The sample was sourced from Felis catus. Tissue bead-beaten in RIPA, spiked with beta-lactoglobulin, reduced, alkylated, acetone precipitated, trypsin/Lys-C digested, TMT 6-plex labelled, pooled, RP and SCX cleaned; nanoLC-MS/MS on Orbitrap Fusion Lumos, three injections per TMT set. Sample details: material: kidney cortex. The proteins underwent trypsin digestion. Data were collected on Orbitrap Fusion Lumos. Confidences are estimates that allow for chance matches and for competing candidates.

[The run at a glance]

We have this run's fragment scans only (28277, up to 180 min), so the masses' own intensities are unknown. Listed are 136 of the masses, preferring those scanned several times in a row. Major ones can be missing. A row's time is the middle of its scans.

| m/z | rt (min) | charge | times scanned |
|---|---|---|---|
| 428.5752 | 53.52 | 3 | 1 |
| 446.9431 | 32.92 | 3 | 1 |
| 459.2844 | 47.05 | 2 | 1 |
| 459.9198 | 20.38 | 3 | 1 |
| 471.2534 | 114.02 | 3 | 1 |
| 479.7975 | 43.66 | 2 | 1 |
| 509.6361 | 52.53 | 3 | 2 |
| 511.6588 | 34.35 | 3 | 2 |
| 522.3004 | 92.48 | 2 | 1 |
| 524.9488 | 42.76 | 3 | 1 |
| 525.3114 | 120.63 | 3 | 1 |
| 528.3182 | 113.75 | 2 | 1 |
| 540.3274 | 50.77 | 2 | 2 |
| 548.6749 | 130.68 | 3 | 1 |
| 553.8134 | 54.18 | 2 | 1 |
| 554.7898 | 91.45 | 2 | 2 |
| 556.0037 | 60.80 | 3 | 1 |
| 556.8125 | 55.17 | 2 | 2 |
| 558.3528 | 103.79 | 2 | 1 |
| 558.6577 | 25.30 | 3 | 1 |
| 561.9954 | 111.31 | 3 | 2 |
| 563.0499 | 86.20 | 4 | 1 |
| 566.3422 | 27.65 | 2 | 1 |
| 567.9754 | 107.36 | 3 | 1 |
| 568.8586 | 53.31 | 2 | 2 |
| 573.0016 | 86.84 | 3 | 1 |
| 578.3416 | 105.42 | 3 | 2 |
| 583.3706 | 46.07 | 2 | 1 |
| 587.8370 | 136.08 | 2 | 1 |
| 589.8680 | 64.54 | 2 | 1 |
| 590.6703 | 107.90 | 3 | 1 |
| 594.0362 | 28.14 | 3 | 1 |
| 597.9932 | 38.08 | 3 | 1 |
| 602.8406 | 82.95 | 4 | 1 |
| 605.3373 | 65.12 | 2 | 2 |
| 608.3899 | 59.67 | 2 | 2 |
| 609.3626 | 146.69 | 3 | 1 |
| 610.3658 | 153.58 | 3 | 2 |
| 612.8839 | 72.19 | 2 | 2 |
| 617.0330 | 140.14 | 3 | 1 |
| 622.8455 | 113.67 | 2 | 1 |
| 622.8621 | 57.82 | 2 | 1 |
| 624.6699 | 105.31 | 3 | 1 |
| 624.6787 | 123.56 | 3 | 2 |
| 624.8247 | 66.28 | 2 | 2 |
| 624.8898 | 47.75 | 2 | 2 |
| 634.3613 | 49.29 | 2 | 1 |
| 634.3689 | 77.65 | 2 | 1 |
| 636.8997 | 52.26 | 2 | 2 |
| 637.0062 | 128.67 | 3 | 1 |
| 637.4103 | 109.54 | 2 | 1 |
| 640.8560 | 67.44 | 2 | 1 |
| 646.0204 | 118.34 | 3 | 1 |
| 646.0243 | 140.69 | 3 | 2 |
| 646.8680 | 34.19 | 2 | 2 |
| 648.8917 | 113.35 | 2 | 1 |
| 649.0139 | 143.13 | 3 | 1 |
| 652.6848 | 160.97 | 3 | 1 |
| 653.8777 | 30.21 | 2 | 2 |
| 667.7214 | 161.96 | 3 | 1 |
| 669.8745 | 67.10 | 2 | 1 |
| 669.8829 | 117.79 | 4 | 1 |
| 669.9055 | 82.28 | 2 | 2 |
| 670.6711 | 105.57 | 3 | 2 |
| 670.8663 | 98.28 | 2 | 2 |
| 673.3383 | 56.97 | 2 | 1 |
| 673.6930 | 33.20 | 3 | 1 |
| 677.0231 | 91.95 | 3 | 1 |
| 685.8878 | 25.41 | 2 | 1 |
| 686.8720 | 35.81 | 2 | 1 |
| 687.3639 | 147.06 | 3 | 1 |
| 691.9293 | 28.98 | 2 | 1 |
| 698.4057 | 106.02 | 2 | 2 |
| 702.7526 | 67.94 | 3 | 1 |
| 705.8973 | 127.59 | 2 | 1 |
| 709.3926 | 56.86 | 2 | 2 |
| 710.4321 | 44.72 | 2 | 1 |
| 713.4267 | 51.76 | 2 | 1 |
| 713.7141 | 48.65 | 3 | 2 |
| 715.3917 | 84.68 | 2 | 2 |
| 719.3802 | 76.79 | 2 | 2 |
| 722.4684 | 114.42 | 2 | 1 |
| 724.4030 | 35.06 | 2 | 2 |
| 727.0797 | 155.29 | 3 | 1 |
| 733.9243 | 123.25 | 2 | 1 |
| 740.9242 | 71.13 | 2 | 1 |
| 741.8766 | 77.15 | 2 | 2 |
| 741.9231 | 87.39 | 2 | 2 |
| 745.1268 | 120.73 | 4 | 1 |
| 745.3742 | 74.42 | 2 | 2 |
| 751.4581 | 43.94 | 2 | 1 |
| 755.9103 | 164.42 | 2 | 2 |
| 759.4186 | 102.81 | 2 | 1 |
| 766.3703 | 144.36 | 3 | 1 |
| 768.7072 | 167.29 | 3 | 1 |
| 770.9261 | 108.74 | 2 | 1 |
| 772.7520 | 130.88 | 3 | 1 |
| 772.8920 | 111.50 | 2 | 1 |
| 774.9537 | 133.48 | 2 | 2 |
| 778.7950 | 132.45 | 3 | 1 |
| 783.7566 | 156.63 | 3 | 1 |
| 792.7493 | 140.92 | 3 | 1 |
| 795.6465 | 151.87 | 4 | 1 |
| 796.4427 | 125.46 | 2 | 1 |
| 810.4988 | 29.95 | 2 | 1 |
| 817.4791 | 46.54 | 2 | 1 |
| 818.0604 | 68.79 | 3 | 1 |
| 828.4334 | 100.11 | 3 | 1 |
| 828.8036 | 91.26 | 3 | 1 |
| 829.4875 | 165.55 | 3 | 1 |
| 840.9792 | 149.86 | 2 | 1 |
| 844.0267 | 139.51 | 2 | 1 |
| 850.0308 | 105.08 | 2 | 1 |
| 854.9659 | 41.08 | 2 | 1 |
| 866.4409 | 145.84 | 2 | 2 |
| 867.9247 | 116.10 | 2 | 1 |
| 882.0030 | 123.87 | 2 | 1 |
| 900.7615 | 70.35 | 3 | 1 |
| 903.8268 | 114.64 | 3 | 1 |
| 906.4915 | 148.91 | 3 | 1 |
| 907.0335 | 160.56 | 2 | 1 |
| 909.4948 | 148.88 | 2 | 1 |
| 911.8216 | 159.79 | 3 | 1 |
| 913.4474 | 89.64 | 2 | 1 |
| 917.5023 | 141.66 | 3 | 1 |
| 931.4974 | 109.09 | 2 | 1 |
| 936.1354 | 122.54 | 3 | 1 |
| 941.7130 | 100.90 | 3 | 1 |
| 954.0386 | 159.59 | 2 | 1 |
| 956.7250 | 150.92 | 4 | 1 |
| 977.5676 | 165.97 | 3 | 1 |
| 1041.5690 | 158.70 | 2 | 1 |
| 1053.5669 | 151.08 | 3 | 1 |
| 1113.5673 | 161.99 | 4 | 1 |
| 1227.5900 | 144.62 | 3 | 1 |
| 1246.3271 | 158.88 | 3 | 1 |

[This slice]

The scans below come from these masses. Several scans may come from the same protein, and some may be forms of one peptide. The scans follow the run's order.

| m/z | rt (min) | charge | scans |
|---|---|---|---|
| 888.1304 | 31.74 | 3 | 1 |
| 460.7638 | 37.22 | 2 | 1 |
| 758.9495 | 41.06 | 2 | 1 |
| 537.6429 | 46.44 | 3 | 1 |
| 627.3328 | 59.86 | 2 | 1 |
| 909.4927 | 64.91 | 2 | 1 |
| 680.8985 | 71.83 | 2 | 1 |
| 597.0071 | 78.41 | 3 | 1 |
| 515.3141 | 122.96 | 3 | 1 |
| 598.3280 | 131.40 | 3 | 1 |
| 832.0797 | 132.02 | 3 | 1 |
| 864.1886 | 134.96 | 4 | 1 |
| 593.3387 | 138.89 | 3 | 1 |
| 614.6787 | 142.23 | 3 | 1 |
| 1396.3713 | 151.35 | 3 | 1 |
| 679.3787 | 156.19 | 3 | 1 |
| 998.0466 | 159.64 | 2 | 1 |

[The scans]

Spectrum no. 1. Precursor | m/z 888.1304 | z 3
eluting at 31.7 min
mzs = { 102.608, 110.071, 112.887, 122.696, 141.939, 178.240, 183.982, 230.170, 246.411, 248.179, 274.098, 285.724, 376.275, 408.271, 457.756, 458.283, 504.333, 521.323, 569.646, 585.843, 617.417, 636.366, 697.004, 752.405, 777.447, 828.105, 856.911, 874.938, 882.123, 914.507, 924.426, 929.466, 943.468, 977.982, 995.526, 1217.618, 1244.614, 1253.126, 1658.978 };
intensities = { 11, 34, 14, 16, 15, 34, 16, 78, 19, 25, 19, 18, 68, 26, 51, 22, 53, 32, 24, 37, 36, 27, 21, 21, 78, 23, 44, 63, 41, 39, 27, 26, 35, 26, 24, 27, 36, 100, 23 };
Possible identities: {"[TMT6plex]-EVK[TMT6plex]PEETTC[Carbamidomethyl]SEHC[Carbamidomethyl]LQK[TMT6plex]": 0.99}
Protein: Tim10-like domain-containing protein (A0ABI7XZQ9)
Marked peaks:
110.071,H immonium
230.170,cleaved tag
376.275,y1+
408.271,b3++
457.756,y5++
458.283,b2+
504.333,y2+
521.323,b5++
585.843,b6++
617.417,y3+
636.366,b7++
777.447,y4+
874.938,b11++
882.123,p-H2O+++
914.507,y5+
924.426,y13++
943.468,b12++

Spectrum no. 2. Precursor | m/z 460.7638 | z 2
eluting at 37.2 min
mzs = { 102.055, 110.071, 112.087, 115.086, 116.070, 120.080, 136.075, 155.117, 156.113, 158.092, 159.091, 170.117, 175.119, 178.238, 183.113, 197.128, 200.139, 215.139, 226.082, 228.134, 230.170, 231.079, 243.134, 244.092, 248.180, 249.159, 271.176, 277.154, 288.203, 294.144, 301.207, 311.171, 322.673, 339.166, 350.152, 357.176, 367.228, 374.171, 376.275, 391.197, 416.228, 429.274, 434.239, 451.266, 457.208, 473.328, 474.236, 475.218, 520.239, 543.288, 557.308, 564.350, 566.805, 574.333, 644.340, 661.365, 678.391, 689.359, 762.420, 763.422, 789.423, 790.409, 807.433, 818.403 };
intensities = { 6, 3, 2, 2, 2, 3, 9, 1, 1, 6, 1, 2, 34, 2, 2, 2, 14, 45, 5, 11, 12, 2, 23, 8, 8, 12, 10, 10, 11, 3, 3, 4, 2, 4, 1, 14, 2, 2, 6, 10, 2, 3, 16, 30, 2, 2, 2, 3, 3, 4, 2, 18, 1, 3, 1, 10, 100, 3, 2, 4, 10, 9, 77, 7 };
Possible identities: unassigned

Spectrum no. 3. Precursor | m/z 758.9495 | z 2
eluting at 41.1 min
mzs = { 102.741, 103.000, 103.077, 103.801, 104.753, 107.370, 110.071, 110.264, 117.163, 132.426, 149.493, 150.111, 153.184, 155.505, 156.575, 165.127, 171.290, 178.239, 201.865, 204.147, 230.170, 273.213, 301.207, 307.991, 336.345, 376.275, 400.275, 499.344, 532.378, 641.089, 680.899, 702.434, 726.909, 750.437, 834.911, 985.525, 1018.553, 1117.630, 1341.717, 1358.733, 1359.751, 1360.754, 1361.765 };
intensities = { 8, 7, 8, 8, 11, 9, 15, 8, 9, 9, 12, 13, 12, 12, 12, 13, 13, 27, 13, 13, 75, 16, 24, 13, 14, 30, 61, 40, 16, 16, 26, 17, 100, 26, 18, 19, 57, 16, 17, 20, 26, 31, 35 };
Possible identities: {"[TMT6plex]-AVVPEMEK[TMT6plex]R": 0.95}
Protein: Dehydrogenase/reductase SDR family member 4 (LOC101098145, A0ABI7ZW35)
Marked peaks:
230.170,cleaved tag
273.213,a1+
301.207,b1+
400.275,b2+
499.344,b3+
532.378,y2+
750.437,p-NH3++
985.525,b7+
1018.553,y6+
1117.630,y7+

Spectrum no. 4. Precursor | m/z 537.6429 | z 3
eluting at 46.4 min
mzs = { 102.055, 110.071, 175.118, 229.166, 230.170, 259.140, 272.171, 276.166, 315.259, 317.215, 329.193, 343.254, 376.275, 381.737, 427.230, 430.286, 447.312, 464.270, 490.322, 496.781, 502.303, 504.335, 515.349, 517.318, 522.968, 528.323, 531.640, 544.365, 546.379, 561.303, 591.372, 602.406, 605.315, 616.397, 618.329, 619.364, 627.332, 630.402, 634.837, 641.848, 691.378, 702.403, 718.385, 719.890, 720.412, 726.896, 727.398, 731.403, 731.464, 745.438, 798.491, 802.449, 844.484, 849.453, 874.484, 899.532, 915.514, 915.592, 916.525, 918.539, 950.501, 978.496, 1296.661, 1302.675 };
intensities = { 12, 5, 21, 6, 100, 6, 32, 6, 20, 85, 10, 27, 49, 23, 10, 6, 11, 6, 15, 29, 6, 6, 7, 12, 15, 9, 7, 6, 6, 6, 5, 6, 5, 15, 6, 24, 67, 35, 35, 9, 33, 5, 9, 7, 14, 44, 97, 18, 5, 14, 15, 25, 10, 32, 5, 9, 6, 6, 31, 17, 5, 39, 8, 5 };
Possible identities: {"[TMT6plex]-LFETEETRK[TMT6plex]": 0.99}
Protein: Lysine--tRNA ligase (KARS1, A0ABI7W7T6)
Marked peaks:
102.055,E immonium
230.170,cleaved tag
315.259,a1+
317.215,y3++
343.254,b1+
376.275,y1+
381.737,y4++
490.322,b2+
496.781,y6++
515.349,y2-NH3+
531.640,p-H2O+++
561.303,y7++
591.372,a3+
616.397,y3-NH3+
618.329,b8++
619.364,b3+
634.837,y8++
702.403,b4-H2O+
720.412,b4+
745.438,y4-NH3+
849.453,b5+
874.484,y5-NH3+
950.501,a6+
978.496,b6+

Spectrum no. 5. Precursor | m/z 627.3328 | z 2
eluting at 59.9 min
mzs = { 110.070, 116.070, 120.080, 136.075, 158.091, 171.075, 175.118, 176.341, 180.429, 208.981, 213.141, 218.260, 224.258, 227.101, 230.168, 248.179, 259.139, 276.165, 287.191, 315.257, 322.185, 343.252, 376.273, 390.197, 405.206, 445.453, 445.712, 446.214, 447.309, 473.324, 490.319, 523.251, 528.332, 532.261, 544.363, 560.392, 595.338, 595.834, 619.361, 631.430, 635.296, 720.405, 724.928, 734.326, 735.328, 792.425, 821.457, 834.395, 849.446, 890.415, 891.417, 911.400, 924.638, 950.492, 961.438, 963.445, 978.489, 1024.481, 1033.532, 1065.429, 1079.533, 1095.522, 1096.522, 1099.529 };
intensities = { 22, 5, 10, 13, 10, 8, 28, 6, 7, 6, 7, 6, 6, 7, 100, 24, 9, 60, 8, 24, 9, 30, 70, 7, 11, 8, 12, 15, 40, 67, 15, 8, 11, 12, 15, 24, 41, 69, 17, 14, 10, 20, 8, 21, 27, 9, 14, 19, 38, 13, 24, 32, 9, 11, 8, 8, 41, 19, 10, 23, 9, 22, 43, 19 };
Compared with scan 4, the neutral mass is about 357.26 Da lighter. Recurring here: that scan's b1+, b2+, b3+, b4+, b5+ and b6+.
Possible identities: {"[TMT6plex]-LFETEETR": 0.99}
Protein: Lysine--tRNA ligase (KARS1, A0ABI7W7T6)
Marked peaks:
120.080,F immonium
158.091,y1-NH3+
175.118,y1+
230.168,cleaved tag
259.139,y2-NH3+
276.165,y2+
315.257,a1+
343.252,b1+
405.206,y3+
490.319,b2+
619.361,b3+
635.296,y5+
720.405,b4+
821.457,a5+
849.446,b5+
911.400,y7+
950.492,a6+
978.489,b6+
1079.533,b7+

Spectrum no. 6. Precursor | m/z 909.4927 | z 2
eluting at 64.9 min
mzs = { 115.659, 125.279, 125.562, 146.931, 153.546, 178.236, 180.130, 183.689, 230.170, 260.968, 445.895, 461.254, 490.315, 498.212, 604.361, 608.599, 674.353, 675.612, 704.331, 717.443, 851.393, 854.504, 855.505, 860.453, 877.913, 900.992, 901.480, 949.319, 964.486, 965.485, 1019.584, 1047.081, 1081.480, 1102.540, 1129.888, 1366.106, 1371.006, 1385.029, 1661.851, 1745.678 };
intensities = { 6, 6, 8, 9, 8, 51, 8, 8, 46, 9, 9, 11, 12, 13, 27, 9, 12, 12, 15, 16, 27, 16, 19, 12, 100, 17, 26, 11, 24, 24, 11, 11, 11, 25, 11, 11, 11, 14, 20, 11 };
Possible identities: {"[TMT6plex]-SEEEFIHINNK[TMT6plex]": 0.99}
Protein: Lysine--tRNA ligase (KARS1, A0ABI7W7T6)
Marked peaks:
230.170,cleaved tag
490.315,y2+
604.361,y3+
704.331,b4+
717.443,y4+
851.393,b5+
854.504,y5+
900.992,p-NH3++
964.486,b6+
965.485,b6+ isotope

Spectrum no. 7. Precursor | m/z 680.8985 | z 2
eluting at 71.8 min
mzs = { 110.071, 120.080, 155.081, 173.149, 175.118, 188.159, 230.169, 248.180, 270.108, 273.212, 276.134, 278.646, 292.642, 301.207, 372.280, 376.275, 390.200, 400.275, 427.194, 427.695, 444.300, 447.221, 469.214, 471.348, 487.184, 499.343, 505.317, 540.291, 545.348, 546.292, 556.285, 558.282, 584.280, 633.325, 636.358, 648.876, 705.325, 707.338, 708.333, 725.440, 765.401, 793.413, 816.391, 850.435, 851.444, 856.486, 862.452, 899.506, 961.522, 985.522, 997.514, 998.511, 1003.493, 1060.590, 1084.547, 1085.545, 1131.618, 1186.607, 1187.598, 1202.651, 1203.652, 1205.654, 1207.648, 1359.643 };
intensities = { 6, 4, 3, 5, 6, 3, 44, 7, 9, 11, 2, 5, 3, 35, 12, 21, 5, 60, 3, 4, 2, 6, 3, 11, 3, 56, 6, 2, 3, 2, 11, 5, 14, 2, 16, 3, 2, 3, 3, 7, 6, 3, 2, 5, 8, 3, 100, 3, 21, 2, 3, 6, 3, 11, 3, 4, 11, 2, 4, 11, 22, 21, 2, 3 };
Compared with scan 3, this peptide measures about 156.10 Da lighter. Shared peaks include that scan's b1+, b2+, b3+ and b7+. Shifted by that mass: scan 3's y2+ to 376.275 (y1+ here), y6+ to 862.452 (y5+ here), y7+ to 961.522 (y6+ here).
Possible identities: {"[TMT6plex]-AVVPEMEK[TMT6plex]": 0.99}
Protein: Dehydrogenase/reductase SDR family member 4 (LOC101098145, A0ABI7ZW35)
Marked peaks:
230.169,cleaved tag
273.212,a1+
301.207,b1+
372.280,a2+
376.275,y1+
400.275,b2+
471.348,a3+
487.184,int. PEME
499.343,b3+
505.317,y2+
636.358,y3+
725.440,b5+
765.401,y4+
856.486,b6+
862.452,y5+
961.522,y6+
985.522,b7+
1060.590,y7+

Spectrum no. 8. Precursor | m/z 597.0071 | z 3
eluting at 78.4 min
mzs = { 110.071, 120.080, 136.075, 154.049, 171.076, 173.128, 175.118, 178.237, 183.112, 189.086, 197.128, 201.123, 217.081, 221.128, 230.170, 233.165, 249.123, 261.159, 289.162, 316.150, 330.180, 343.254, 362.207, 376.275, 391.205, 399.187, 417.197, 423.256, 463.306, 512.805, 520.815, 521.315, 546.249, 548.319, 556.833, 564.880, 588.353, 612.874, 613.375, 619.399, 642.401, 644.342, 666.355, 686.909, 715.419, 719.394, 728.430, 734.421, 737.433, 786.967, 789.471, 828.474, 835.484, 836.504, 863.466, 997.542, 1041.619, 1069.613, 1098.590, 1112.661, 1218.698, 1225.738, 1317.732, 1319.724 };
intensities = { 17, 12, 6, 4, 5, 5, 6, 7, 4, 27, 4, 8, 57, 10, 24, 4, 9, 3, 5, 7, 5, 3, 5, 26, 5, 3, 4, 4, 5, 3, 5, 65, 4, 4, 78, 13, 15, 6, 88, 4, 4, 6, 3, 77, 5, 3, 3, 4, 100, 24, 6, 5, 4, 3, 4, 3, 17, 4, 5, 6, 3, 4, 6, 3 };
Possible identities: {"SEVTFLAPVTRPDK[TMT6plex]": 0.99}
Protein: Fumarylacetoacetase-like C-terminal domain-containing protein (FAHD2A, A0ABI7Y0I2)
Marked peaks:
120.080,F immonium
173.128,int. VT-CO
183.112,int. VT-H2O
189.086,a2+
197.128,int. PV
201.123,int. VT
217.081,b2+
221.128,int. TF-CO
230.170,cleaved tag
233.165,int. FL-CO
249.123,int. TF
261.159,int. FL
316.150,b3+
362.207,int. TFL
376.275,y1+
399.187,b4-H2O+
417.197,b4+
423.256,y5++
512.805,y7-NH3++
521.315,y7++
546.249,b5-H2O+
548.319,y8-NH3++
556.833,y8++
588.353,y3+
613.375,y9++
666.355,int. PVTRPD
686.909,y10++
728.430,y11-H2O++
737.433,y11++
786.967,y12++
828.474,y5-NH3+
1041.619,y7+
1112.661,y8+
1225.738,y9+

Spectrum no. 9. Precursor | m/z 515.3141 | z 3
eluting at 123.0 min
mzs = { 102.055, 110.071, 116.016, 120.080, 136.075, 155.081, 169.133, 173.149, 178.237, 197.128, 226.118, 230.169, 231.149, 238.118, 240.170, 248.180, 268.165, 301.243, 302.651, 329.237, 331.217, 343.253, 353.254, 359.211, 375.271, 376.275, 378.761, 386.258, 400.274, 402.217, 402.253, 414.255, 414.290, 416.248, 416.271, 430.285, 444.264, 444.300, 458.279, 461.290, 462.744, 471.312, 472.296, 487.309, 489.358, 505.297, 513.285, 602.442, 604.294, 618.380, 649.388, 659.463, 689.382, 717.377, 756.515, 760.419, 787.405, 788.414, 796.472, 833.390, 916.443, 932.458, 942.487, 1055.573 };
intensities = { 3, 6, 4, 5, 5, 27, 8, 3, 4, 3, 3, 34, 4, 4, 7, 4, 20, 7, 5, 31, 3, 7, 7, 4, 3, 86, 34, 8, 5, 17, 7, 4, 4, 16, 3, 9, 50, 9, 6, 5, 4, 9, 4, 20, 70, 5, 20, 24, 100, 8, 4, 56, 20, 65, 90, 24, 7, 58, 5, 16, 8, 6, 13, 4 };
Possible identities: {"[TMT6plex]-VN[Deamidated]C[Carbamidomethyl]LAPGLIK[TMT6plex]": 0.99}
Protein: Dehydrogenase/reductase SDR family member 4 (LOC101098145, A0ABI7ZW35)
Marked peaks:
155.081,int. PG
226.118,int. APG
230.169,cleaved tag
268.165,int. PGL
301.243,a1+
329.237,b1+
376.275,y1+
378.761,y5++
416.271,a2+
444.264,b2+
489.358,y2+
602.442,y3+
604.294,b3+
659.463,y4+
689.382,a4+
717.377,b4+
756.515,y5+
760.419,a5+
788.414,b5+
942.487,b7+
1055.573,b8+

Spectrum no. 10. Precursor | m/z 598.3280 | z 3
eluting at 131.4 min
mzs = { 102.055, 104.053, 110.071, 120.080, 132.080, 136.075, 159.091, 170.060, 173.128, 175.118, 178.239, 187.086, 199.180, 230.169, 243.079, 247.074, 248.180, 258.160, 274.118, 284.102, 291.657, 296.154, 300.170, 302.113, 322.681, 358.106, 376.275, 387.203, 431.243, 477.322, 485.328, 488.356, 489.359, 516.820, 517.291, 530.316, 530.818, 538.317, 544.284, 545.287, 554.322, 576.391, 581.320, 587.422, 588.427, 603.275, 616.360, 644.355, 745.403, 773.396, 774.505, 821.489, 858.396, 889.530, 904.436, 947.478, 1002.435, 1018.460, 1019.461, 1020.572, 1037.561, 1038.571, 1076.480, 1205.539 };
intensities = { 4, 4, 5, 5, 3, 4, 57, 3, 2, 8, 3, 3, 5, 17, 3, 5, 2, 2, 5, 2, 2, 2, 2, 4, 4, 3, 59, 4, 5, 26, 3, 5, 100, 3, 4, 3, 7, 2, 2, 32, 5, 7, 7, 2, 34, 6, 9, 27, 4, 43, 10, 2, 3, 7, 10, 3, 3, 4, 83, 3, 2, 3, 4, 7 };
Possible identities: {"[TMT6plex]-SNNVEMDWVLK[TMT6plex]": 0.99}
Protein: RRM domain-containing protein (HNRNPH1, A0ABI7ZRR1)
Marked peaks:
102.055,E immonium
104.053,M immonium
159.091,W immonium
230.169,cleaved tag
247.074,int. MD
274.118,int. DW-CO
302.113,int. DW
376.275,y1+
431.243,b2+
489.359,y2+
517.291,a3+
545.287,b3+
588.427,y3+
616.360,a4+
644.355,b4+
745.403,a5+
773.396,b5+
774.505,y4+
889.530,y5+
904.436,b6+
1002.435,b7-NH3+
1019.461,b7+
1020.572,y6+
1205.539,b8+

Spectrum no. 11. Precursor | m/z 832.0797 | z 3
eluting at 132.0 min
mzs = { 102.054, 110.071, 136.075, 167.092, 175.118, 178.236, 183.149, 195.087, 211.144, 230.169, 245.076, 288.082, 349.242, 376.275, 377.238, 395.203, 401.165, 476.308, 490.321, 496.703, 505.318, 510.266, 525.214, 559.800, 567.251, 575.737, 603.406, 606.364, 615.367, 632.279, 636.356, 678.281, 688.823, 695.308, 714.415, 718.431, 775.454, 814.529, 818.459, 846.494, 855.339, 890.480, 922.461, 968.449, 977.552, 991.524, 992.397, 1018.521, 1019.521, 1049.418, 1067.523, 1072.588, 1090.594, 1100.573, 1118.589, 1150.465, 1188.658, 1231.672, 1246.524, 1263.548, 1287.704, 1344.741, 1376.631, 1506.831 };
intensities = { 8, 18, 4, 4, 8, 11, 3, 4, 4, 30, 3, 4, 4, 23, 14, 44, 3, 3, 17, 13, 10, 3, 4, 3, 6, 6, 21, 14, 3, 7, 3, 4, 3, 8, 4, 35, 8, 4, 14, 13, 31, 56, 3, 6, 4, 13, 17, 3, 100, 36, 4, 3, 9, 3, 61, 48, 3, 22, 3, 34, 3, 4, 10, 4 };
Possible identities: {"[TMT6plex]-FLLDGDEVIITGHC[Carbamidomethyl]QGDGYR": 0.99}
Protein: Fumarylacetoacetase (FAH, A0ABI7ZPT5)
Marked peaks:
102.054,E immonium
110.071,H immonium
136.075,Y immonium
167.092,int. GH-CO
175.118,y1+
195.087,int. GH
230.169,cleaved tag
245.076,int. DE
288.082,int. DGD
349.242,a1+
377.238,b1+
395.203,y3+
401.165,int. LDGD
490.321,b2+
496.703,y8++
525.214,y9++
567.251,y5+
575.737,y10++
603.406,b3+
632.279,y11++
678.281,y6-NH3+
688.823,y12++
695.308,y6+
718.431,b4+
775.454,b5+
855.339,y7+
890.480,b6+
991.524,a7+
992.397,y8+
1019.521,b7+
1049.418,y9+
1090.594,a8+
1100.573,b8-H2O+
1118.589,b8+
1150.465,y10+
1231.672,b9+
1246.524,y11-NH3+
1263.548,y11+
1376.631,y12+

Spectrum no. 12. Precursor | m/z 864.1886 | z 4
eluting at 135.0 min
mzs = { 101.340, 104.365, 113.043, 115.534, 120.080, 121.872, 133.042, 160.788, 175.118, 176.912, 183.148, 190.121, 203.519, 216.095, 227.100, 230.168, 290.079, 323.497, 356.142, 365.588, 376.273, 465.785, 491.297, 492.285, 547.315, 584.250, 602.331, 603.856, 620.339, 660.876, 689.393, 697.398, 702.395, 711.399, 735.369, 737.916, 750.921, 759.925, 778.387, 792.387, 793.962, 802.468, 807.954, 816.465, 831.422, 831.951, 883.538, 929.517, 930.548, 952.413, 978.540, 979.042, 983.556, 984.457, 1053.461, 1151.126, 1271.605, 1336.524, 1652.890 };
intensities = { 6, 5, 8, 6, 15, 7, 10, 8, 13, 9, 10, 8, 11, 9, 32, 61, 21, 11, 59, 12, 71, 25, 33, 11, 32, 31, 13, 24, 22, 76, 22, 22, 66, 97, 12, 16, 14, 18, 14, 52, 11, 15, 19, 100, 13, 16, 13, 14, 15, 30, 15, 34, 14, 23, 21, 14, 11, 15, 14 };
Possible identities: {"[TMT6plex]-K[TMT6plex]LDDYLNTPLPEEIDANTC[Carbamidomethyl]GDEDK[TMT6plex] as its M+1 isotope": 0.95}
Protein: Chloride intracellular channel protein (CLIC5, A0ABI7Z8C3)
Marked peaks:
133.042,C(cam) immonium
216.095,int. NT
227.100,int. PE
230.168,cleaved tag
356.142,int. PEE
376.273,y1+
465.785,b4++
491.297,y2+
547.315,b5++
584.250,y8++
602.331,y3-H2O+
603.856,b6++
620.339,y3+
660.876,b7++
702.395,b8-H2O++
711.399,b8++
735.369,y4+
750.921,b9-H2O++
759.925,b9++
792.387,y5+
807.954,b10-NH3++
816.465,b10++
929.517,b12++
930.548,b4+
952.413,y6+
1053.461,y7+

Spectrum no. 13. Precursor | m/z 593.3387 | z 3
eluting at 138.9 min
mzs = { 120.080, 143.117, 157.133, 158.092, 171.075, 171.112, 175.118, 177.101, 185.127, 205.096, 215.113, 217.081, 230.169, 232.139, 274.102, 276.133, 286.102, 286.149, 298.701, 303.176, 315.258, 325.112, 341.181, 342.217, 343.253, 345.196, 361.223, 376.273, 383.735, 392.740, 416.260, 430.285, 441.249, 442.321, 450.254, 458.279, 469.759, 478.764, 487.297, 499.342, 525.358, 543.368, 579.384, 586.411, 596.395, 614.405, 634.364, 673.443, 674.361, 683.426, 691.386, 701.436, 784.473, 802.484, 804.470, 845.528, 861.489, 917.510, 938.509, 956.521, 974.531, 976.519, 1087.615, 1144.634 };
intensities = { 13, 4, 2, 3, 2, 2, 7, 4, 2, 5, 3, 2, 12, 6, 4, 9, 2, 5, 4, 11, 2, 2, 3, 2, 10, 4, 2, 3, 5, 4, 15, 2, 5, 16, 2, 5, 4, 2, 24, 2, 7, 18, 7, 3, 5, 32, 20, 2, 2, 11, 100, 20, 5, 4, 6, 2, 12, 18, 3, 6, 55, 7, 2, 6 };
Possible identities: {"[TMT6plex]-LVTASTDGIGFAIAGR": 0.99}
Protein: Dehydrogenase/reductase SDR family member 4 (LOC101098145, A0ABI7ZW35)
Marked peaks:
120.080,F immonium
143.117,int. GI-CO
157.133,int. AI-CO
158.092,y1-NH3+
171.112,int. GI
175.118,y1+
177.101,int. GF-CO
185.127,int. AI
205.096,int. GF
215.113,y2-NH3+
217.081,int. TD
230.169,cleaved tag
232.139,y2+
274.102,int. TDG
276.133,int. GFA
286.149,y3-NH3+
303.176,y3+
315.258,a1+
343.253,b1+
416.260,y4+
442.321,b2+
487.297,y5+
525.358,b3-H2O+
543.368,b3+
586.411,a4+
596.395,b4-H2O+
614.405,b4+
634.364,y6+
673.443,a5+
674.361,y7-NH3+
683.426,b5-H2O+
691.386,y7+
701.436,b5+
784.473,b6-H2O+
802.484,b6+
804.470,y8+
861.489,y9+
917.510,b7+
956.521,b8-H2O+
974.531,b8+
976.519,y10+
1087.615,b9+
1144.634,b10+

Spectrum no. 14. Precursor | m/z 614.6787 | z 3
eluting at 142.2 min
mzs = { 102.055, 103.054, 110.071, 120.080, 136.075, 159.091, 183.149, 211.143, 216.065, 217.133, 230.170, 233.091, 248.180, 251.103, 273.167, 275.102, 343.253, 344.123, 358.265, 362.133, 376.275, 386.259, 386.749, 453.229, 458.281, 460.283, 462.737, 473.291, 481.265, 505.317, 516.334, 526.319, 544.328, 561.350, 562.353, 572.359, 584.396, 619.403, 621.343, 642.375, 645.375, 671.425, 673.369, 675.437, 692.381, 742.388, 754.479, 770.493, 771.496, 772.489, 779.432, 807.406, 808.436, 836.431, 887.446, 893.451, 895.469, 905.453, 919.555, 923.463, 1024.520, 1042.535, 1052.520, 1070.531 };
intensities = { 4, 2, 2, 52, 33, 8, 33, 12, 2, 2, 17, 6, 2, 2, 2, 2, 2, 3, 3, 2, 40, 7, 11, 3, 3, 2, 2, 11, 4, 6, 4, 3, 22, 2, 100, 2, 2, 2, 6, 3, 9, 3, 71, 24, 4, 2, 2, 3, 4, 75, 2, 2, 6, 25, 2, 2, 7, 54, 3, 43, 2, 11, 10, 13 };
Possible identities: {"[TMT6plex]-GVSAEYSFPIWK[TMT6plex]": 0.99}
Protein: POTRA domain-containing protein (SAMM50, A0ABI7YF38)
Marked peaks:
102.055,E immonium
120.080,F immonium
136.075,Y immonium
159.091,W immonium
183.149,int. PI-CO
211.143,int. PI
230.170,cleaved tag
233.091,int. YS-H2O
251.103,int. YS
273.167,y2-NH3++
358.265,a2+
376.275,y1+
386.259,b2+
386.749,y4++
460.283,y5++
473.291,b3+
516.334,a4+
526.319,b4-H2O+
544.328,b4+
562.353,y2+
645.375,a5+
673.369,b5+
675.437,y3+
754.479,y4-H2O+
772.489,y4+
808.436,a6+
836.431,b6+
895.469,a7+
905.453,b7-H2O+
919.555,y5+
923.463,b7+
1042.535,a8+
1052.520,b8-H2O+
1070.531,b8+

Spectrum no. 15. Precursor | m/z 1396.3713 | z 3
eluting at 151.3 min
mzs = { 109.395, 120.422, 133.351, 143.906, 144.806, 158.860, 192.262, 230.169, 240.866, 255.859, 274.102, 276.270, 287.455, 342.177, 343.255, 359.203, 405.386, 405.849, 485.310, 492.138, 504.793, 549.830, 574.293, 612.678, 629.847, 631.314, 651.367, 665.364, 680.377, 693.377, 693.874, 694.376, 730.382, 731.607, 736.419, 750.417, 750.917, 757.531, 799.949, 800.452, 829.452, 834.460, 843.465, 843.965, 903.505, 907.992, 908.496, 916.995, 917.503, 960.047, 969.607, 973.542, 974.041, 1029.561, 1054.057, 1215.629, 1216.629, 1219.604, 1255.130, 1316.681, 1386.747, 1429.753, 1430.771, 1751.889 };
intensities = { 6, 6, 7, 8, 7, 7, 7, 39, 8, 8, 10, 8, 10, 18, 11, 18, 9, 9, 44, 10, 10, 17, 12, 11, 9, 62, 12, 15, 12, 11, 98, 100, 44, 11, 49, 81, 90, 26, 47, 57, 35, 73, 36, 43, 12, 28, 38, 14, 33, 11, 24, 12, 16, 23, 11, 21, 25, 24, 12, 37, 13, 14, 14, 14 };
Possible identities: {"[TMT6plex]-IGK[TMT6plex]PDEC[Carbamidomethyl]AGIVSFLC[Carbamidomethyl]SEDASYITGETVVVGGGTPSR": 0.99}
Protein: a variant or close relative of Dehydrogenase/reductase SDR family member 4 (LOC101098145, A0ABI7ZW35)
Marked peaks:
230.169,cleaved tag
274.102,int. DAS
342.177,y3-NH3+
343.255,b1+
359.203,y3+
485.310,b5++
492.138,int. C[Carbamidomethyl]SED
549.830,b6++
574.293,y6+
629.847,b7++
631.314,y7+
665.364,b8++
693.874,b9++
694.376,b9++ isotope
730.382,y8+
750.417,b10++
750.917,b10++ isotope
757.531,b3+
799.949,b11++
800.452,b11++ isotope
829.452,y9+
834.460,b12-H2O++
843.465,b12++
843.965,b12++ isotope
907.992,b13-H2O++
908.496,b13-NH3++
916.995,b13++
969.607,b5+
973.542,b14++
974.041,b14++ isotope
1029.561,y11+
1215.629,y13+
1216.629,y13+ isotope
1316.681,y14+
1386.747,b9+
1429.753,y15+

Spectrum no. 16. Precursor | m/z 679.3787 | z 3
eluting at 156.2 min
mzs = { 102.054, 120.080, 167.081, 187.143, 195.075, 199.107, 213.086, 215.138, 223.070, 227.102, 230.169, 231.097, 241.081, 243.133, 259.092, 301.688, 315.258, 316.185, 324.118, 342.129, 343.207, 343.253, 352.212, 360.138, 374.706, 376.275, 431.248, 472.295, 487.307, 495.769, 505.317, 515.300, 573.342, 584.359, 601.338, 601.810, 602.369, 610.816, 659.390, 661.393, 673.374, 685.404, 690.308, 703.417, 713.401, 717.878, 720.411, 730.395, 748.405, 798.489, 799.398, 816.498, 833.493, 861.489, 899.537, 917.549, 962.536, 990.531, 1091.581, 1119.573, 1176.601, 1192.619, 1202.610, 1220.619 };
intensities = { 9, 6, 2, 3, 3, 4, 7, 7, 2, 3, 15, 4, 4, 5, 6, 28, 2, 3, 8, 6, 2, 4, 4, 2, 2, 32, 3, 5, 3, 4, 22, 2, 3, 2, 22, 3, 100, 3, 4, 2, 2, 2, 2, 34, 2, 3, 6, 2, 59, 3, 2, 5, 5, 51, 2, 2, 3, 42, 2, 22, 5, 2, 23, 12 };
Possible identities: {"[TMT6plex]-IEEFLEETLTPEK[TMT6plex]": 0.99}
Protein: Chloride intracellular channel protein (CLIC5, A0ABI7Z8C3)
Marked peaks:
102.054,E immonium
120.080,F immonium
187.143,int. TL-CO
199.107,int. TP
213.086,int. ET-H2O
215.138,int. TL
227.102,int. PE
230.169,cleaved tag
231.097,int. ET
241.081,int. EE-H2O
243.133,int. LE
259.092,int. EE
301.688,y3++
315.258,a1+
316.185,int. TLT
342.129,int. EET-H2O
343.207,y4-H2O++
343.253,b1+
352.212,y4++
360.138,int. EET
376.275,y1+
472.295,b2+
487.307,y2-H2O+
505.317,y2+
573.342,a3+
584.359,y3-H2O+
601.338,b3+
602.369,y3+
673.374,p-H2O+++
685.404,y4-H2O+
703.417,y4+
720.411,a4+
730.395,b4-H2O+
748.405,b4+
798.489,y5-H2O+
816.498,y5+
833.493,a5+
861.489,b5+
899.537,y6-H2O+
917.549,y6+
962.536,a6+
990.531,b6+
1091.581,a7+
1119.573,b7+
1192.619,a8+
1202.610,b8-H2O+
1220.619,b8+

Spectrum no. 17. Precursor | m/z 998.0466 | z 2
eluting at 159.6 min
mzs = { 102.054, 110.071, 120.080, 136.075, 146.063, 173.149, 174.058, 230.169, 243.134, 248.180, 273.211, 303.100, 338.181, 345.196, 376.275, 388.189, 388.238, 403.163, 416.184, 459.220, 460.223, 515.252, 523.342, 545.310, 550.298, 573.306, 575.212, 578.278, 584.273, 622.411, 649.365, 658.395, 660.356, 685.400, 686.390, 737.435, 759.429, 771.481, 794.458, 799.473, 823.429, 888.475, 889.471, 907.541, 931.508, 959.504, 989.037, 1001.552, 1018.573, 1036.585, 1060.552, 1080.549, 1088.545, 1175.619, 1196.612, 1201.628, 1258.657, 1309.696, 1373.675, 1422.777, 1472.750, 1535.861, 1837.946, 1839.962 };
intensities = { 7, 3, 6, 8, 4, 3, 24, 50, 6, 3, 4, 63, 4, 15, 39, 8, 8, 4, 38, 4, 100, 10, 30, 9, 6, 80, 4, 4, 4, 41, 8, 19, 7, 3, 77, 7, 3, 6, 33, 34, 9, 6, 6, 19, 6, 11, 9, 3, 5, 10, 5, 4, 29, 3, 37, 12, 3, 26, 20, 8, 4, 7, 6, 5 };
Possible identities: {"[TMT6plex]-DDLIIC[Carbamidomethyl]EIGDVFK[TMT6plex]": 0.99}
Protein: POTRA domain-containing protein (SAMM50, A0ABI7YF38)
Marked peaks:
102.054,E immonium
120.080,F immonium
230.169,cleaved tag
243.134,int. EI
345.196,b1+
376.275,y1+
403.163,int. IC[Carbamidomethyl]E
460.223,b2+
523.342,y2+
545.310,a3+
573.306,b3+
622.411,y3+
658.395,a4+
686.390,b4+
737.435,y4+
759.429,y11-H2O++
771.481,a5+
794.458,y5+
799.473,b5+
907.541,y6+
931.508,a6+
959.504,b6+
989.037,p-H2O++
1018.573,y7-H2O+
1036.585,y7+
1060.552,a7+
1088.545,b7+
1196.612,y8+
1201.628,b8+
1258.657,b9+
1309.696,y9+
1373.675,b10+
1422.777,y10+
1472.750,b11+
1535.861,y11+

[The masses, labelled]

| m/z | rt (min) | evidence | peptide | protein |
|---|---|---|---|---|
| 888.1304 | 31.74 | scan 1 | [TMT6plex]-EVK[TMT6plex]PEETTC[Carbamidomethyl]SEHC[Carbamidomethyl]LQK[TMT6plex] | Tim10-like domain-containing protein (A0ABI7XZQ9) |
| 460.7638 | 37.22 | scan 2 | unlabelled | - |
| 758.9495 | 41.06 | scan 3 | [TMT6plex]-AVVPEMEK[TMT6plex]R | Dehydrogenase/reductase SDR family member 4 (A0ABI7ZW35) |
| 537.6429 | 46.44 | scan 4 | [TMT6plex]-LFETEETRK[TMT6plex] | KARS1 |
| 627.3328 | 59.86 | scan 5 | [TMT6plex]-LFETEETR | KARS1 |
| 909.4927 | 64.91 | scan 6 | [TMT6plex]-SEEEFIHINNK[TMT6plex] | KARS1 |
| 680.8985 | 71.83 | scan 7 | [TMT6plex]-AVVPEMEK[TMT6plex] | Dehydrogenase/reductase SDR family member 4 (A0ABI7ZW35) |
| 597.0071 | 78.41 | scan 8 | SEVTFLAPVTRPDK[TMT6plex] | FAHD2A |
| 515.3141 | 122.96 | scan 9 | [TMT6plex]-VN[Deamidated]C[Carbamidomethyl]LAPGLIK[TMT6plex] | Dehydrogenase/reductase SDR family member 4 (A0ABI7ZW35) |
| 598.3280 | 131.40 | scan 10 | [TMT6plex]-SNNVEMDWVLK[TMT6plex] | HNRNPH1 |
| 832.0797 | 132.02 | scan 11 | [TMT6plex]-FLLDGDEVIITGHC[Carbamidomethyl]QGDGYR | FAH |
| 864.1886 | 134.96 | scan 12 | [TMT6plex]-K[TMT6plex]LDDYLNTPLPEEIDANTC[Carbamidomethyl]GDEDK[TMT6plex] as its M+1 isotope | CLIC5 |
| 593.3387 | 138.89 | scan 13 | [TMT6plex]-LVTASTDGIGFAIAGR | Dehydrogenase/reductase SDR family member 4 (A0ABI7ZW35) |
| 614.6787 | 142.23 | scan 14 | [TMT6plex]-GVSAEYSFPIWK[TMT6plex] | SAMM50 |
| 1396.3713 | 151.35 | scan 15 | [TMT6plex]-IGK[TMT6plex]PDEC[Carbamidomethyl]AGIVSFLC[Carbamidomethyl]SEDASYITGETVVVGGGTPSR | a variant or close relative of Dehydrogenase/reductase SDR family member 4 (A0ABI7ZW35) |
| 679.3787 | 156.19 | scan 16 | [TMT6plex]-IEEFLEETLTPEK[TMT6plex] | CLIC5 |
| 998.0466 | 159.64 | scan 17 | [TMT6plex]-DDLIIC[Carbamidomethyl]EIGDVFK[TMT6plex] | SAMM50 |

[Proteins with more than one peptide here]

- Scans 3, 7, 9, 13 and 15: 5 peptides of Dehydrogenase/reductase SDR family member 4 (LOC101098145, A0ABI7ZW35) or of its close relatives.
- Scans 4, 5 and 6: 3 peptides of Lysine--tRNA ligase (KARS1, A0ABI7W7T6). These scans cover residues 193-203 and 441-449 of its 625 residues.
- Scans 12 and 16: 2 peptides of Chloride intracellular channel protein (CLIC5, A0ABI7Z8C3). These scans cover residues 274-286 and 333-356 of its 438 residues.
- Scans 14 and 17: 2 peptides of POTRA domain-containing protein (SAMM50, A0ABI7YF38). These scans cover residues 60-72 and 210-221 of its 469 residues.